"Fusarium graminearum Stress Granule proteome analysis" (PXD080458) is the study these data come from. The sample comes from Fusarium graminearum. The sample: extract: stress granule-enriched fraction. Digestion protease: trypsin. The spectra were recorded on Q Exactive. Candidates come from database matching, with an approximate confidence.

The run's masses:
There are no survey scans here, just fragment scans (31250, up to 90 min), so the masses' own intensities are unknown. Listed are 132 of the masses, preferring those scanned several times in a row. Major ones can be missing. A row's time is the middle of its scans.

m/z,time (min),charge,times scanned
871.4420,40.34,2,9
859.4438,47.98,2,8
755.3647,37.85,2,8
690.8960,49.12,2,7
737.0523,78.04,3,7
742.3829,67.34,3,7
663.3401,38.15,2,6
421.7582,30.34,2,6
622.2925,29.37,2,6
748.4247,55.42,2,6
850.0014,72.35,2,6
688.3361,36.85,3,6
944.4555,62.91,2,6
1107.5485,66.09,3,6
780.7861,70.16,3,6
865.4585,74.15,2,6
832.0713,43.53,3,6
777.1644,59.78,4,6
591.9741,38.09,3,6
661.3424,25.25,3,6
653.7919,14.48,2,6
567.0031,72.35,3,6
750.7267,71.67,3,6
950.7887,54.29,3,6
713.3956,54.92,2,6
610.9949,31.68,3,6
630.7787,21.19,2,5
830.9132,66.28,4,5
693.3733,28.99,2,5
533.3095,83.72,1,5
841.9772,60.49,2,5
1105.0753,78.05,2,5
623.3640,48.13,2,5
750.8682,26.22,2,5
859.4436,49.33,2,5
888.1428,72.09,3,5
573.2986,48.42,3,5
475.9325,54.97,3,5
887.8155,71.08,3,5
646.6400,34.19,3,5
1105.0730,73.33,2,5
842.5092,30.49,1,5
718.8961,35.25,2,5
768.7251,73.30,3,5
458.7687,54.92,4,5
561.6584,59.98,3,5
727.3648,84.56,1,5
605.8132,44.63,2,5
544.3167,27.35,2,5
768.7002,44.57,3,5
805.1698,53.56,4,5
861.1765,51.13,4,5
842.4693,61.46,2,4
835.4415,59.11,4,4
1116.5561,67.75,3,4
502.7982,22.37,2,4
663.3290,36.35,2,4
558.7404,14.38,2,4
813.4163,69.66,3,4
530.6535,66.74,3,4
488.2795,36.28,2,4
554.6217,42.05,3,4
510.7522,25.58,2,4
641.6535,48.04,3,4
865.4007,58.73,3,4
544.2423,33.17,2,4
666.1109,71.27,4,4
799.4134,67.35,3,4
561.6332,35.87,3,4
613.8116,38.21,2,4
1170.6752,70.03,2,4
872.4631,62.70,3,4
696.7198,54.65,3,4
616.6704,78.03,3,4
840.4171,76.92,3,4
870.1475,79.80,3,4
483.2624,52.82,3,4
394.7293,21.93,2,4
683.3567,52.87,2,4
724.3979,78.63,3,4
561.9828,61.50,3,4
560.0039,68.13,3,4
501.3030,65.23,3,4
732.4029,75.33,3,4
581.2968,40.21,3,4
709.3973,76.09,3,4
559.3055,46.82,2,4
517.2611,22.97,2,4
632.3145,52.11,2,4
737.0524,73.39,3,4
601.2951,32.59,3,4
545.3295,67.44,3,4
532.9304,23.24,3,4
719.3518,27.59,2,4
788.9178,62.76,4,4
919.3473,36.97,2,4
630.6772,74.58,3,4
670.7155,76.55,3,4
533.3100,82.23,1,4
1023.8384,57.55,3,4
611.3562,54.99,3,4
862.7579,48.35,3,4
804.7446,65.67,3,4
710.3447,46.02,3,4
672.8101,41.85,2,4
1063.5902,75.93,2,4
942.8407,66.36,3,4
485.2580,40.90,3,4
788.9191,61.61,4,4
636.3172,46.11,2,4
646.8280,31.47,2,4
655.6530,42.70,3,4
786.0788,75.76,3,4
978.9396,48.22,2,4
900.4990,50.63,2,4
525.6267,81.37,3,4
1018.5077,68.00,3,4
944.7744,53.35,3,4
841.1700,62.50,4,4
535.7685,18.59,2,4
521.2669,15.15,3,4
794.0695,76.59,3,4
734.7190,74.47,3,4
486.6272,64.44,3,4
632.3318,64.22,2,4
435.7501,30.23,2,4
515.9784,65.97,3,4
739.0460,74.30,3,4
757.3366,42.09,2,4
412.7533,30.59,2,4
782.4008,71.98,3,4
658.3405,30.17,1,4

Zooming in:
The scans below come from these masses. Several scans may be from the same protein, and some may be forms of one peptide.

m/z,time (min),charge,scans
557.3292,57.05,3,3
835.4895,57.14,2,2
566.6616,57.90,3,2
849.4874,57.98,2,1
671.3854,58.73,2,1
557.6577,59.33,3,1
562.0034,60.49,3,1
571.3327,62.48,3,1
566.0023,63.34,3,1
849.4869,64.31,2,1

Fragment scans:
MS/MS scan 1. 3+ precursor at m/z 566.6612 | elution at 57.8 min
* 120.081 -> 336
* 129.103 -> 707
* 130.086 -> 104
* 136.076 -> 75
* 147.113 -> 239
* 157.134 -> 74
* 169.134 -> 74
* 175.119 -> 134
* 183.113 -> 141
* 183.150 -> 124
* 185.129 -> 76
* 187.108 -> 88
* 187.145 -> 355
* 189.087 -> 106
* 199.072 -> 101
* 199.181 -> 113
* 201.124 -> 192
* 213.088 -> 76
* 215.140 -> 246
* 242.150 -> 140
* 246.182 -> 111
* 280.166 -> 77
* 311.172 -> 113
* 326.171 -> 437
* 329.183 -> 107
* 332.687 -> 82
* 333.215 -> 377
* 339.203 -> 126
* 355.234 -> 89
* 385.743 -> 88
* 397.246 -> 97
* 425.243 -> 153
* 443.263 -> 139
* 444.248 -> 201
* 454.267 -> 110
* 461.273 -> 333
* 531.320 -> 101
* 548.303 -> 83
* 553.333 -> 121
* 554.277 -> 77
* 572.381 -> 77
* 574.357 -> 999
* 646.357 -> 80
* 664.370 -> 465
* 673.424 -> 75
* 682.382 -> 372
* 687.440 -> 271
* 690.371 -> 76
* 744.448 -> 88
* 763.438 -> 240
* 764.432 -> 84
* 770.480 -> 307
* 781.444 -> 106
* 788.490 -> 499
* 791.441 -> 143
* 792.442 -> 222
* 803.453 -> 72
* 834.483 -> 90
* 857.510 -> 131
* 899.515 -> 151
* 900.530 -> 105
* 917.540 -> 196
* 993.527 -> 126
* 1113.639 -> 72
Rank 1: S[Formyl]IKPLDVETIIQSVK
ID confidence: moderate, 70%
Competing matches: [Formyl]-SIKPLDVETIIQSVK (very low, 10%); SIK[Formyl]PLDVETIIQSVK (very low, 5%)
These differ only in where the modification sits.
Fragment assignments under the best match: 147.113: y1, 246.182: y2, 333.215: y3, 461.273: y4, 574.357: y5, 687.440: y6, 788.490: y7, 917.540: y8, 454.267: b4, 682.382: b6, 781.444: b7, 129.103: y1-H2O, 130.086: y1-NH3, 443.263: y4-H2O, 444.248: y4-NH3, 770.480: y7-H2O, 385.743: y7-H2O++, 899.515: y8-H2O, 339.203: b3-H2O, 664.370: b6-H2O, 332.687: b6-H2O++, 763.438: b7-H2O, 993.527: b9-H2O, 201.124: a2, 187.108: SV internal, 187.145: TI-CO internal, 215.140: TI internal, 242.150: IQ internal, 311.172: IQS-H2O internal, 326.171: PLD internal, 329.183: IQS internal, 355.234: IIQ internal, 425.243: PLDV internal

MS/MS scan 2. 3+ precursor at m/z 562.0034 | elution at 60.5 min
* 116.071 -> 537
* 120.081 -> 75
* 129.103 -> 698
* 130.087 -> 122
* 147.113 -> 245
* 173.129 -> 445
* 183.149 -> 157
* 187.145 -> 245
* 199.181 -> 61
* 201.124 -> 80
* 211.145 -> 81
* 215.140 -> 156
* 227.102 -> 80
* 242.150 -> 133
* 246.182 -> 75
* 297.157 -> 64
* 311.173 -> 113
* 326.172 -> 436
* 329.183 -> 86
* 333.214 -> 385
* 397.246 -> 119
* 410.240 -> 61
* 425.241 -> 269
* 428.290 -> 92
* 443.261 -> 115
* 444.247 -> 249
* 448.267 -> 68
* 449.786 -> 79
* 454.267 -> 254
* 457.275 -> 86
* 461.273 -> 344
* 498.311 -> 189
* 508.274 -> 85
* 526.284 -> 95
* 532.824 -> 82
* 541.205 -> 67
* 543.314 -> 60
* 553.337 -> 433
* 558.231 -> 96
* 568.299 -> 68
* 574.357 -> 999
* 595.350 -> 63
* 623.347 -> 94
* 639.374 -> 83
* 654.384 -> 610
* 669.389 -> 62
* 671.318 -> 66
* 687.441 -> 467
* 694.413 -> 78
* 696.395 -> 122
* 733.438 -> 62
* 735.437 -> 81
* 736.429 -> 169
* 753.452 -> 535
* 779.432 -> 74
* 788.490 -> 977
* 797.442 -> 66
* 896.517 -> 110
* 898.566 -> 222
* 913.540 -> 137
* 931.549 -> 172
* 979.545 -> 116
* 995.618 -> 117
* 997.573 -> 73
Rank 1: SIKPLDVE[Methyl]TIIQSVK
ID confidence: high, 90%
Fragment assignments: 147.113: y1, 246.182: y2, 333.214: y3, 461.273: y4, 574.357: y5, 687.441: y6, 788.490: y7, 931.549: y8, 201.124: b2, 654.384: b6, 753.452: b7, 896.517: b8, 129.103: y1-H2O, 130.087: y1-NH3, 443.261: y4-H2O, 444.247: y4-NH3, 913.540: y8-H2O, 457.275: y8-H2O++, 669.389: y12-H2O++, 733.438: y13-H2O++, 735.437: b7-H2O, 736.429: b7-NH3, 979.545: b9-H2O, 173.129: a2, 183.149: PL-CO internal, 187.145: TI-CO internal, 211.145: PL internal, 215.140: TI internal, 242.150: IQ internal, 311.173: IQS-H2O internal, 326.172: PLD internal, 329.183: IQS internal, 425.241: PLDV internal, 454.267: KPLD internal, 568.299: PLDVE[Methyl] internal

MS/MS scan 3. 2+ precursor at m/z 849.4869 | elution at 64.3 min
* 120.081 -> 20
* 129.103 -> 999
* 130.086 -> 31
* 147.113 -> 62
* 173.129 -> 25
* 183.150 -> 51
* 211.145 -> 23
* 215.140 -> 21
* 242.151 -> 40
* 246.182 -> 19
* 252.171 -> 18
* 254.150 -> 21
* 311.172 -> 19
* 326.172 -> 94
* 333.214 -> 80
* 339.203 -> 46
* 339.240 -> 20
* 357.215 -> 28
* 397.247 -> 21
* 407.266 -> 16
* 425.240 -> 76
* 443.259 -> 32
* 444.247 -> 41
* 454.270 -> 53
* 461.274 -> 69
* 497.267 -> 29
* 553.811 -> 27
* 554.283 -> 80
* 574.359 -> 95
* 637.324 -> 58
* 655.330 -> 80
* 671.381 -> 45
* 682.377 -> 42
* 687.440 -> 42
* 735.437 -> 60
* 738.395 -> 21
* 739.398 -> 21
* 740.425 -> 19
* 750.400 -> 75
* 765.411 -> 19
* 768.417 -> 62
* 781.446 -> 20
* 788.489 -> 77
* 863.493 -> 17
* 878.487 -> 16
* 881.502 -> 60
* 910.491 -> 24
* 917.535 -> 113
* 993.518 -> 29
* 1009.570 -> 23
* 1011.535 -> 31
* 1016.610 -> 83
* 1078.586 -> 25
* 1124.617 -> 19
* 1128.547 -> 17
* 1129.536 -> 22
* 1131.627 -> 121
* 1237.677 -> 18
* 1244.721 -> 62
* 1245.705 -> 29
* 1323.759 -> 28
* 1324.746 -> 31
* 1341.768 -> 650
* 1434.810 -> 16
Against scan 2, the neutral mass is about 13.97 Da heavier. The peaks in common include that scan's y1, y2, y3, y4, y5, y6 and y7. Shifted by that mass: that scan's b8 to 910.491.
Rank 1: S[Formyl]IKPLDVETIIQSVK
ID confidence: moderate, 80%
Competing matches: [Formyl]-SIKPLDVETIIQSVK (very low, 10%)
These differ only in where the modification sits.
Fragment assignments under the best match: 147.113: y1, 246.182: y2, 333.214: y3, 461.274: y4, 574.359: y5, 687.440: y6, 788.489: y7, 917.535: y8, 1016.610: y9, 1131.627: y10, 1244.721: y11, 1341.768: y12, 671.381: y12++, 735.437: y13++, 357.215: b3, 454.270: b4, 682.377: b6, 781.446: b7, 910.491: b8, 1011.535: b9, 1124.617: b10, 129.103: y1-H2O, 130.086: y1-NH3, 443.259: y4-H2O, 444.247: y4-NH3, 1323.759: y12-H2O, 1324.746: y12-NH3, 339.203: b3-H2O, 993.518: b9-H2O, 497.267: b9-H2O++, 553.811: b10-H2O++, 1434.810: b13-H2O, 183.150: PL-CO internal, 211.145: PL internal, 215.140: TI internal, 242.151: IQ internal, 326.172: PLD internal, 339.240: IKP internal, 425.240: PLDV internal, 554.283: PLDVE internal, 655.330: PLDVET internal

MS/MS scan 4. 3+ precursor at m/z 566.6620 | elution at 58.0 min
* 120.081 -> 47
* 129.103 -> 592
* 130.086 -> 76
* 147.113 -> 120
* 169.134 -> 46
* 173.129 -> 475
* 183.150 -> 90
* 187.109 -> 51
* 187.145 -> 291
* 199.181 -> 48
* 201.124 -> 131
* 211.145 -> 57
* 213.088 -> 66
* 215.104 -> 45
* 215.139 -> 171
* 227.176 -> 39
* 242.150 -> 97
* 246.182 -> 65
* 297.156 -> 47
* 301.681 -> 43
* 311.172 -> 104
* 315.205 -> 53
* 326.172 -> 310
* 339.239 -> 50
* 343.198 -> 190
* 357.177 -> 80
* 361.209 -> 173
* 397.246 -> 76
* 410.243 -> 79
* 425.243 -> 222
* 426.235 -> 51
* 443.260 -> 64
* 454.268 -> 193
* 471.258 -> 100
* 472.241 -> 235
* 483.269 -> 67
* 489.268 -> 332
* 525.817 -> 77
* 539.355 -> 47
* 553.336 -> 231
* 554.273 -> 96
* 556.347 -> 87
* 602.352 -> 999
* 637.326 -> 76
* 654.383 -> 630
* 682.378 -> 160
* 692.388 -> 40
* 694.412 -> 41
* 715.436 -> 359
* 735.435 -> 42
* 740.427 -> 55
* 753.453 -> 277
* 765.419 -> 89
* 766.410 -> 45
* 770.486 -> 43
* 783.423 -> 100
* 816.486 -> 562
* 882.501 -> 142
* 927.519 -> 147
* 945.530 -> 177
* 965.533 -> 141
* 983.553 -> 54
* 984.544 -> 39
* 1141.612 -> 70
Relative to scan 2, the neutral mass is about 13.98 Da heavier. Shared peaks include scan 2's b2, b6, b7, y1 and y2. Moved by the same mass: that scan's y8 to 945.530.
Rank 1: SIKPLDVETIIQS[Formyl]VK
ID confidence: high, 90%
Fragment assignments: 147.113: y1, 246.182: y2, 361.209: y3, 489.268: y4, 602.352: y5, 301.681: y5++, 715.436: y6, 816.486: y7, 945.530: y8, 201.124: b2, 539.355: b5, 654.383: b6, 753.453: b7, 882.501: b8, 129.103: y1-H2O, 130.086: y1-NH3, 343.198: y3-H2O, 471.258: y4-H2O, 472.241: y4-NH3, 927.519: y8-H2O, 1141.612: y10-H2O, 740.427: y13-H2O++, 735.435: b7-H2O, 965.533: b9-H2O, 483.269: b9-H2O++, 173.129: a2, 183.150: PL-CO internal, 187.109: DV-CO internal, 187.145: TI-CO internal, 199.181: II-CO internal, 211.145: PL internal, 215.104: DV internal, 215.139: TI internal, 227.176: II internal, 242.150: IQ internal, 326.172: PLD internal, 339.239: IKP internal, 357.177: IQS[Formyl] internal, 425.243: PLDV internal, 454.268: KPLD internal

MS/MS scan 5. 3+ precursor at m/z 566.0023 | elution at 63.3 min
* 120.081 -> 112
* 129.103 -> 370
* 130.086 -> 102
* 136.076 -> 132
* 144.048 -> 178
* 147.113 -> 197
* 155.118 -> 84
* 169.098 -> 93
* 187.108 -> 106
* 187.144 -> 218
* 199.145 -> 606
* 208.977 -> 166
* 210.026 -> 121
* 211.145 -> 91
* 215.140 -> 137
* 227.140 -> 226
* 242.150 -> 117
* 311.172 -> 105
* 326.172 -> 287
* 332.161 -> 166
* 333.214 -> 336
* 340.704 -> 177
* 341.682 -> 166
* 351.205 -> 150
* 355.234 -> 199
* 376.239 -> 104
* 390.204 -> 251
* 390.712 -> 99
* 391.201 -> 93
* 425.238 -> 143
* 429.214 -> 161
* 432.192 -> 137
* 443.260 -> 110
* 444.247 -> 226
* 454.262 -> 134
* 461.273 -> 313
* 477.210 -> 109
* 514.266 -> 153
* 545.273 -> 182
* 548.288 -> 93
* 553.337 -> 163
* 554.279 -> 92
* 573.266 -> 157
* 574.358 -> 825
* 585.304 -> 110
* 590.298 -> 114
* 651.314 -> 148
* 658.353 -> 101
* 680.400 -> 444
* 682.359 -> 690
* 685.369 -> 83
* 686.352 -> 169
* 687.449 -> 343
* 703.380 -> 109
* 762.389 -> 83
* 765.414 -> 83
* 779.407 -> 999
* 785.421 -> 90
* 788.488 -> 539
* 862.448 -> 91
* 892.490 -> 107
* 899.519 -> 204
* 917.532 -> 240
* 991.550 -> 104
Against scan 2, this peptide measures about 12.00 Da heavier. Shared peaks include scan 2's y1, y3, y4, y5, y6 and y7.
Rank 1: [Delta:H(2)C(2)]-SIKPLDVETIIQSVK
ID confidence: high, 85%
Fragment assignments: 147.113: y1, 333.214: y3, 461.273: y4, 574.358: y5, 687.449: y6, 788.488: y7, 917.532: y8, 227.140: b2, 355.234: b3, 680.400: b6, 340.704: b6++, 129.103: y1-H2O, 130.086: y1-NH3, 443.260: y4-H2O, 444.247: y4-NH3, 899.519: y8-H2O, 991.550: b9-H2O, 199.145: a2, 326.172: PLD internal, 425.238: PLDV internal

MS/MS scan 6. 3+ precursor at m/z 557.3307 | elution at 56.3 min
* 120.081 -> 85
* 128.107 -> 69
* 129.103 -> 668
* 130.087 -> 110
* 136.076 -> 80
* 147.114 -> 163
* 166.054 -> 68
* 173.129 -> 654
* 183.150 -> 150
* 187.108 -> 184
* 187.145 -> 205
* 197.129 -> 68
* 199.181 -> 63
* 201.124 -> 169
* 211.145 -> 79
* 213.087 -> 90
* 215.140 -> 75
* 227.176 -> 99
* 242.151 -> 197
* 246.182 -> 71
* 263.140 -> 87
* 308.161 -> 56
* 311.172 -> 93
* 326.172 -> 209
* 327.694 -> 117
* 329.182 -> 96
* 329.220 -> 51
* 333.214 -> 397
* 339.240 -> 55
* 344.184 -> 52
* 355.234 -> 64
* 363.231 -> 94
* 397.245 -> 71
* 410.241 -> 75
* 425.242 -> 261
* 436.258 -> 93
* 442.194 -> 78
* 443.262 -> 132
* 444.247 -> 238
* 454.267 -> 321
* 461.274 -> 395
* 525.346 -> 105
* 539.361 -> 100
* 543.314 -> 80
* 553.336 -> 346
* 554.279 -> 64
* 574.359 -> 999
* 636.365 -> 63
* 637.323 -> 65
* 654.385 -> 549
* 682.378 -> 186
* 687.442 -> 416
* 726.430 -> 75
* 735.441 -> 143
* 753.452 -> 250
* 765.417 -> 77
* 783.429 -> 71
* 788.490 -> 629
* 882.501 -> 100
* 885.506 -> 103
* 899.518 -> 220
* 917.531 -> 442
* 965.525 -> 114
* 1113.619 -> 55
Against scan 2, the neutral mass is about 14.02 Da lighter. The peaks in common include that scan's b7, y1, y2, y3, y4, y5, y6 and y7. Moved by the same mass: that scan's b8 to 882.501, y8 to 917.531.
Rank 1: SIKPLDVETIIQSVK
ID confidence: very high, 99%
Fragment assignments: 147.114: y1, 246.182: y2, 333.214: y3, 461.274: y4, 574.359: y5, 687.442: y6, 788.490: y7, 917.531: y8, 735.441: y13++, 201.124: b2, 329.220: b3, 539.361: b5, 654.385: b6, 327.694: b6++, 753.452: b7, 882.501: b8, 129.103: y1-H2O, 130.087: y1-NH3, 443.262: y4-H2O, 444.247: y4-NH3, 899.518: y8-H2O, 1113.619: y10-H2O, 726.430: y13-H2O++, 965.525: b9-H2O, 173.129: a2, 183.150: PL-CO internal, 187.108: SV internal, 187.145: TI-CO internal, 197.129: TI-H2O internal, 199.181: II-CO internal, 211.145: PL internal, 215.140: TI internal, 227.176: II internal, 242.151: IQ internal, 311.172: IQS-H2O internal, 326.172: PLD internal, 329.182: IQS internal, 339.240: IKP internal, 344.184: ETI internal, 355.234: IIQ internal, 425.242: PLDV internal, 454.267: KPLD internal

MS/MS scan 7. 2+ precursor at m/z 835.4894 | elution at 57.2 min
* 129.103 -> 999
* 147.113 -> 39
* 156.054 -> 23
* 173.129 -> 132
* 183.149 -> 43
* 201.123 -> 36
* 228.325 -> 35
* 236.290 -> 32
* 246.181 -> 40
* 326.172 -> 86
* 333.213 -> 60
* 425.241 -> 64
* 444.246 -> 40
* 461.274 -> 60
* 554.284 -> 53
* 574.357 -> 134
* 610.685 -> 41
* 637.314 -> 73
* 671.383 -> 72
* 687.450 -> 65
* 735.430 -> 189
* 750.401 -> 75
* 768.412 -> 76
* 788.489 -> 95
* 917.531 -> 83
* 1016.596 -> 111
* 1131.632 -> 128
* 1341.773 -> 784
The same neutral mass as scan 6, in a different charge state. The peaks in common include that scan's y2, y3, y4, y5, y6, y7, y8 and y13++.
Rank 1: SIKPLDVETIIQSVK
ID confidence: very high, 99%
Fragment assignments: 147.113: y1, 246.181: y2, 333.213: y3, 461.274: y4, 574.357: y5, 687.450: y6, 788.489: y7, 917.531: y8, 1016.596: y9, 1131.632: y10, 1341.773: y12, 671.383: y12++, 735.430: y13++, 201.123: b2, 129.103: y1-H2O, 444.246: y4-NH3, 173.129: a2, 326.172: PLD internal, 425.241: PLDV internal, 554.284: PLDVE internal

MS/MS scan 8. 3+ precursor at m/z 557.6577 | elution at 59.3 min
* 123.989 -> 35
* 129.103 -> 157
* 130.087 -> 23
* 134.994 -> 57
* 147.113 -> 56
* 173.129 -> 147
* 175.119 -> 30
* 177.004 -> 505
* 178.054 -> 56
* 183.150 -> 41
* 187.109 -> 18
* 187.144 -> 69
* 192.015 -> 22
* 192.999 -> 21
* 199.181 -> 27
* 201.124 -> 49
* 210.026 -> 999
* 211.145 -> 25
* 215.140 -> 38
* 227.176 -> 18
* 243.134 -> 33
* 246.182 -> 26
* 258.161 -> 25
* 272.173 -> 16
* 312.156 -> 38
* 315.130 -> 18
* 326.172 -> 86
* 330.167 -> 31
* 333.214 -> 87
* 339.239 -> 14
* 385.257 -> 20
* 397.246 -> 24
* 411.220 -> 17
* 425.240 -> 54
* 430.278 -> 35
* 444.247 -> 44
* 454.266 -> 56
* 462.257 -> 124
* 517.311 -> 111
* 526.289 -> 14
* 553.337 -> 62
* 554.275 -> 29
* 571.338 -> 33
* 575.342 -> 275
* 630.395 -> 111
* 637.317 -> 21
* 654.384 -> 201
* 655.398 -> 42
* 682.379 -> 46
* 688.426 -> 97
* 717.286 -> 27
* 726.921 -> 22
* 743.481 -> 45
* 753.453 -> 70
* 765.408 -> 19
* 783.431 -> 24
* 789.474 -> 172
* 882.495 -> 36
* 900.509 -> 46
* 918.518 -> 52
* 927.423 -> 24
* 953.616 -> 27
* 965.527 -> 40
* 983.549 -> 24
Relative to scan 6, the neutral mass is about 0.98 Da heavier. Recurring here: that scan's b2, b6, b7, b8, y1, y2 and y3. Moved by the same mass: that scan's y4 to 462.257, y5 to 575.342, y6 to 688.426, y7 to 789.474, y8 to 918.518.
Rank 1: SIKPLDVETIIQ[Deamidated]SVK
ID confidence: very high, 99%
Fragment assignments: 147.113: y1, 246.182: y2, 333.214: y3, 462.257: y4, 575.342: y5, 688.426: y6, 789.474: y7, 918.518: y8, 201.124: b2, 654.384: b6, 753.453: b7, 882.495: b8, 983.549: b9, 129.103: y1-H2O, 130.087: y1-NH3, 444.247: y4-H2O, 900.509: y8-H2O, 726.921: y13-H2O++, 965.527: b9-H2O, 173.129: a2, 312.156: VET-H2O internal, 326.172: PLD internal, 330.167: VET internal, 339.239: IKP internal, 425.240: PLDV internal, 454.266: KPLD internal

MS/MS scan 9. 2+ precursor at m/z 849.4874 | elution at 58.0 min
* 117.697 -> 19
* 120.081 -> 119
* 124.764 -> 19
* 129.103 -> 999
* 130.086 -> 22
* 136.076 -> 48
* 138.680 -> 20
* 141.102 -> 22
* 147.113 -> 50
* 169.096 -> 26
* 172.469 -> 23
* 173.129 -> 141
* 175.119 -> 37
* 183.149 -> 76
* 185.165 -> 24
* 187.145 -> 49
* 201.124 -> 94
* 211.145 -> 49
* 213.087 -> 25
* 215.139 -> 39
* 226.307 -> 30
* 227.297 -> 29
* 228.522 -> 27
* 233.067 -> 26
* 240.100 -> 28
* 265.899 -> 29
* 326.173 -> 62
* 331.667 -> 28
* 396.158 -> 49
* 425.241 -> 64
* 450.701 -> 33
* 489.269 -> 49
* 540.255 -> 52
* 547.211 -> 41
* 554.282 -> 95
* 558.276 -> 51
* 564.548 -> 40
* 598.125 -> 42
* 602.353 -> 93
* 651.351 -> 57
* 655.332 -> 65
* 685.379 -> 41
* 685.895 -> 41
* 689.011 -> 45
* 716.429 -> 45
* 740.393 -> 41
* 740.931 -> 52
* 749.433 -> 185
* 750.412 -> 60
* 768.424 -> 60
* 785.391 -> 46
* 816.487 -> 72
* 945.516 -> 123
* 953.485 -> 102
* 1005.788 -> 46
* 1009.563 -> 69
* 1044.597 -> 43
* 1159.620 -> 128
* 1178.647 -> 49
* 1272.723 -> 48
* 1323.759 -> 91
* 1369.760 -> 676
The same neutral mass as scan 4, in a different charge state and at about the same time. Recurring here: scan 4's b2, y1, y4, y5, y7 and y8.
Rank 1: SIKPLDVETIIQS[Formyl]VK
ID confidence: high, 85%
Fragment assignments: 147.113: y1, 489.269: y4, 602.353: y5, 816.487: y7, 945.516: y8, 1044.597: y9, 1159.620: y10, 1272.723: y11, 1369.760: y12, 685.379: y12++, 749.433: y13++, 201.124: b2, 129.103: y1-H2O, 130.086: y1-NH3, 173.129: a2, 326.173: PLD internal, 425.241: PLDV internal, 554.282: PLDVE internal, 655.332: PLDVET internal

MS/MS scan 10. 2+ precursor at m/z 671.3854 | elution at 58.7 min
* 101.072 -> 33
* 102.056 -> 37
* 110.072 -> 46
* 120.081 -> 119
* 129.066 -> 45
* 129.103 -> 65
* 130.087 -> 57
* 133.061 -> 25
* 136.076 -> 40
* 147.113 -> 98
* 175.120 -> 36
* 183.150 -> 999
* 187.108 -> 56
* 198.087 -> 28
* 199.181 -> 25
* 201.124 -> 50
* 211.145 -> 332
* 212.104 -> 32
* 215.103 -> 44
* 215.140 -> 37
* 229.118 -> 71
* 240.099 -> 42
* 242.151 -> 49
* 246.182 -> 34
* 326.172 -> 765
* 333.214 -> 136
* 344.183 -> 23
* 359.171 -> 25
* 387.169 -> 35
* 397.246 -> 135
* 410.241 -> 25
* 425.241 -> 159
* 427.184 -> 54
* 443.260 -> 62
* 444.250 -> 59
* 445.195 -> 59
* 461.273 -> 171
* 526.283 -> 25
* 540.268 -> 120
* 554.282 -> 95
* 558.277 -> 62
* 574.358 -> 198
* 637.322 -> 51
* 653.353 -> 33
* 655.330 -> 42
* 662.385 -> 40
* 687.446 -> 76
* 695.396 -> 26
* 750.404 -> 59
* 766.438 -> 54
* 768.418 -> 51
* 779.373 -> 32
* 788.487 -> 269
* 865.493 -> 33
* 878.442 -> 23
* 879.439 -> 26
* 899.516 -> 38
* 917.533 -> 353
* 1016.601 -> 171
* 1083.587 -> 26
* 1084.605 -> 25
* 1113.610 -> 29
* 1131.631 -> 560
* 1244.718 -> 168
Against scan 7, this peptide measures about 328.21 Da lighter. The peaks in common include scan 7's y3, y4, y5, y6, y7, y8, y9 and y10.
Rank 1: PLDVETIIQSVK
ID confidence: very high, 99%
Fragment assignments: 147.113: y1, 246.182: y2, 333.214: y3, 461.273: y4, 574.358: y5, 687.446: y6, 788.487: y7, 917.533: y8, 1016.601: y9, 1131.631: y10, 1244.718: y11, 211.145: b2, 326.172: b3, 425.241: b4, 554.282: b5, 655.330: b6, 768.418: b7, 129.103: y1-H2O, 130.087: y1-NH3, 443.260: y4-H2O, 444.250: y4-NH3, 899.516: y8-H2O, 1113.610: y10-H2O, 637.322: b6-H2O, 750.404: b7-H2O, 183.150: a2, 397.246: a4, 662.385: parent-H2O++, 187.108: SV internal, 201.124: LD-CO internal, 215.103: DV internal, 215.140: TI internal, 229.118: LD internal, 242.151: IQ internal, 344.183: ETI internal, 445.195: DVET internal, 101.072: imm(Q), 102.056: imm(E)

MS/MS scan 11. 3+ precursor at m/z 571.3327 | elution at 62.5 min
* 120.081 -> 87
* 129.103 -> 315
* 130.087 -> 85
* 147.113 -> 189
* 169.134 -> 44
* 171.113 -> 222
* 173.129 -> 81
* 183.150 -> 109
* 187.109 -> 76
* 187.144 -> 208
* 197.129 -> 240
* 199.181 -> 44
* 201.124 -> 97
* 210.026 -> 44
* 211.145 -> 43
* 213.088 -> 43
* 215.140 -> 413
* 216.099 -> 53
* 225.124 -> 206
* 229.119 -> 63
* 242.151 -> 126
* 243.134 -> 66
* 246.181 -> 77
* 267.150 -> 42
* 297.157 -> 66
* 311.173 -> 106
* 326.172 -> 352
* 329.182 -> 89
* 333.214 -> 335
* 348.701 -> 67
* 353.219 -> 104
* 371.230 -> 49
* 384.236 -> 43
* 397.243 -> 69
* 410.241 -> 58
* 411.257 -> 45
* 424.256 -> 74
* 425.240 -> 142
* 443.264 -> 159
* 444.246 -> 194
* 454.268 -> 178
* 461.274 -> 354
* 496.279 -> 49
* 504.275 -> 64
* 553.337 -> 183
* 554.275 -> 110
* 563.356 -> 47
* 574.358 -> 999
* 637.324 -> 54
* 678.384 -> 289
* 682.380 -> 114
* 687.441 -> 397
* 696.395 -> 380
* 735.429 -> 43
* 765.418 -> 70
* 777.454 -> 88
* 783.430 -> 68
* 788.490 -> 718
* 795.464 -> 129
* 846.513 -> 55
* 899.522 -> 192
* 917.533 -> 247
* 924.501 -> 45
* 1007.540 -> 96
Compared with scan 6, this peptide measures about 42.01 Da heavier. Recurring here: that scan's y2, y3, y4, y5, y6, y7, y8 and y13++. Moved by the same mass, divided by the ion's charge: scan 6's b2 to 243.134, b3 to 371.230, b6 to 696.395, b6++ to 348.701, b7 to 795.464.
Rank 1: [Acetyl]-SIKPLDVETIIQSVK
ID confidence: moderate, 80%
Fragment assignments: 147.113: y1, 246.181: y2, 333.214: y3, 461.274: y4, 574.358: y5, 687.441: y6, 788.490: y7, 917.533: y8, 735.429: y13++, 243.134: b2, 371.230: b3, 696.395: b6, 348.701: b6++, 795.464: b7, 924.501: b8, 129.103: y1-H2O, 130.087: y1-NH3, 443.264: y4-H2O, 444.246: y4-NH3, 899.522: y8-H2O, 225.124: b2-H2O, 353.219: b3-H2O, 563.356: b5-H2O, 678.384: b6-H2O, 777.454: b7-H2O, 1007.540: b9-H2O, 504.275: b9-H2O++, 215.140: a2, 183.150: PL-CO internal, 187.109: SV internal, 201.124: LD-CO internal, 211.145: PL internal, 216.099: QS internal, 229.119: LD internal, 242.151: IQ internal, 311.173: IQS-H2O internal, 326.172: PLD internal, 329.182: IQS internal, 425.240: PLDV internal, 454.268: KPLD internal

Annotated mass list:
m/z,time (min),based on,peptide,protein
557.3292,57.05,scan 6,SIKPLDVETIIQSVK,pyruvate dehydrogenase (acetyl-transferring) (A0A4U9F3K9)
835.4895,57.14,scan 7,SIKPLDVETIIQSVK,pyruvate dehydrogenase (acetyl-transferring) (A0A4U9F3K9)
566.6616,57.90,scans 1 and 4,SIKPLDVETIIQS[Formyl]VK,pyruvate dehydrogenase (acetyl-transferring) (A0A4U9F3K9)
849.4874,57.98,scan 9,SIKPLDVETIIQS[Formyl]VK,pyruvate dehydrogenase (acetyl-transferring) (A0A4U9F3K9)
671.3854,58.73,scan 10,PLDVETIIQSVK,pyruvate dehydrogenase (acetyl-transferring) (A0A4U9F3K9)
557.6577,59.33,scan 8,SIKPLDVETIIQ[Deamidated]SVK,pyruvate dehydrogenase (acetyl-transferring) (A0A4U9F3K9)
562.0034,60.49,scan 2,SIKPLDVE[Methyl]TIIQSVK,pyruvate dehydrogenase (acetyl-transferring) (A0A4U9F3K9)
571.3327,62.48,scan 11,[Acetyl]-SIKPLDVETIIQSVK (uncertain),"pyruvate dehydrogenase (acetyl-transferring) (A0A4U9F3K9), if the peptide is right"
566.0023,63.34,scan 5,[Delta:H(2)C(2)]-SIKPLDVETIIQSVK,pyruvate dehydrogenase (acetyl-transferring) (A0A4U9F3K9)
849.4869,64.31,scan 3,S[Formyl]IKPLDVETIIQSVK (site uncertain),pyruvate dehydrogenase (acetyl-transferring) (A0A4U9F3K9)

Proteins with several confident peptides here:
- Scans 1, 2, 3, 4, 5, 6, 7, 8, 9 and 10: 2 peptides of pyruvate dehydrogenase (acetyl-transferring) (FUG_LOCUS540531, A0A4U9F3K9, Gibberella zeae). These scans cover residues 298-312 of its 1664 residues. Scan 11 may belong here too.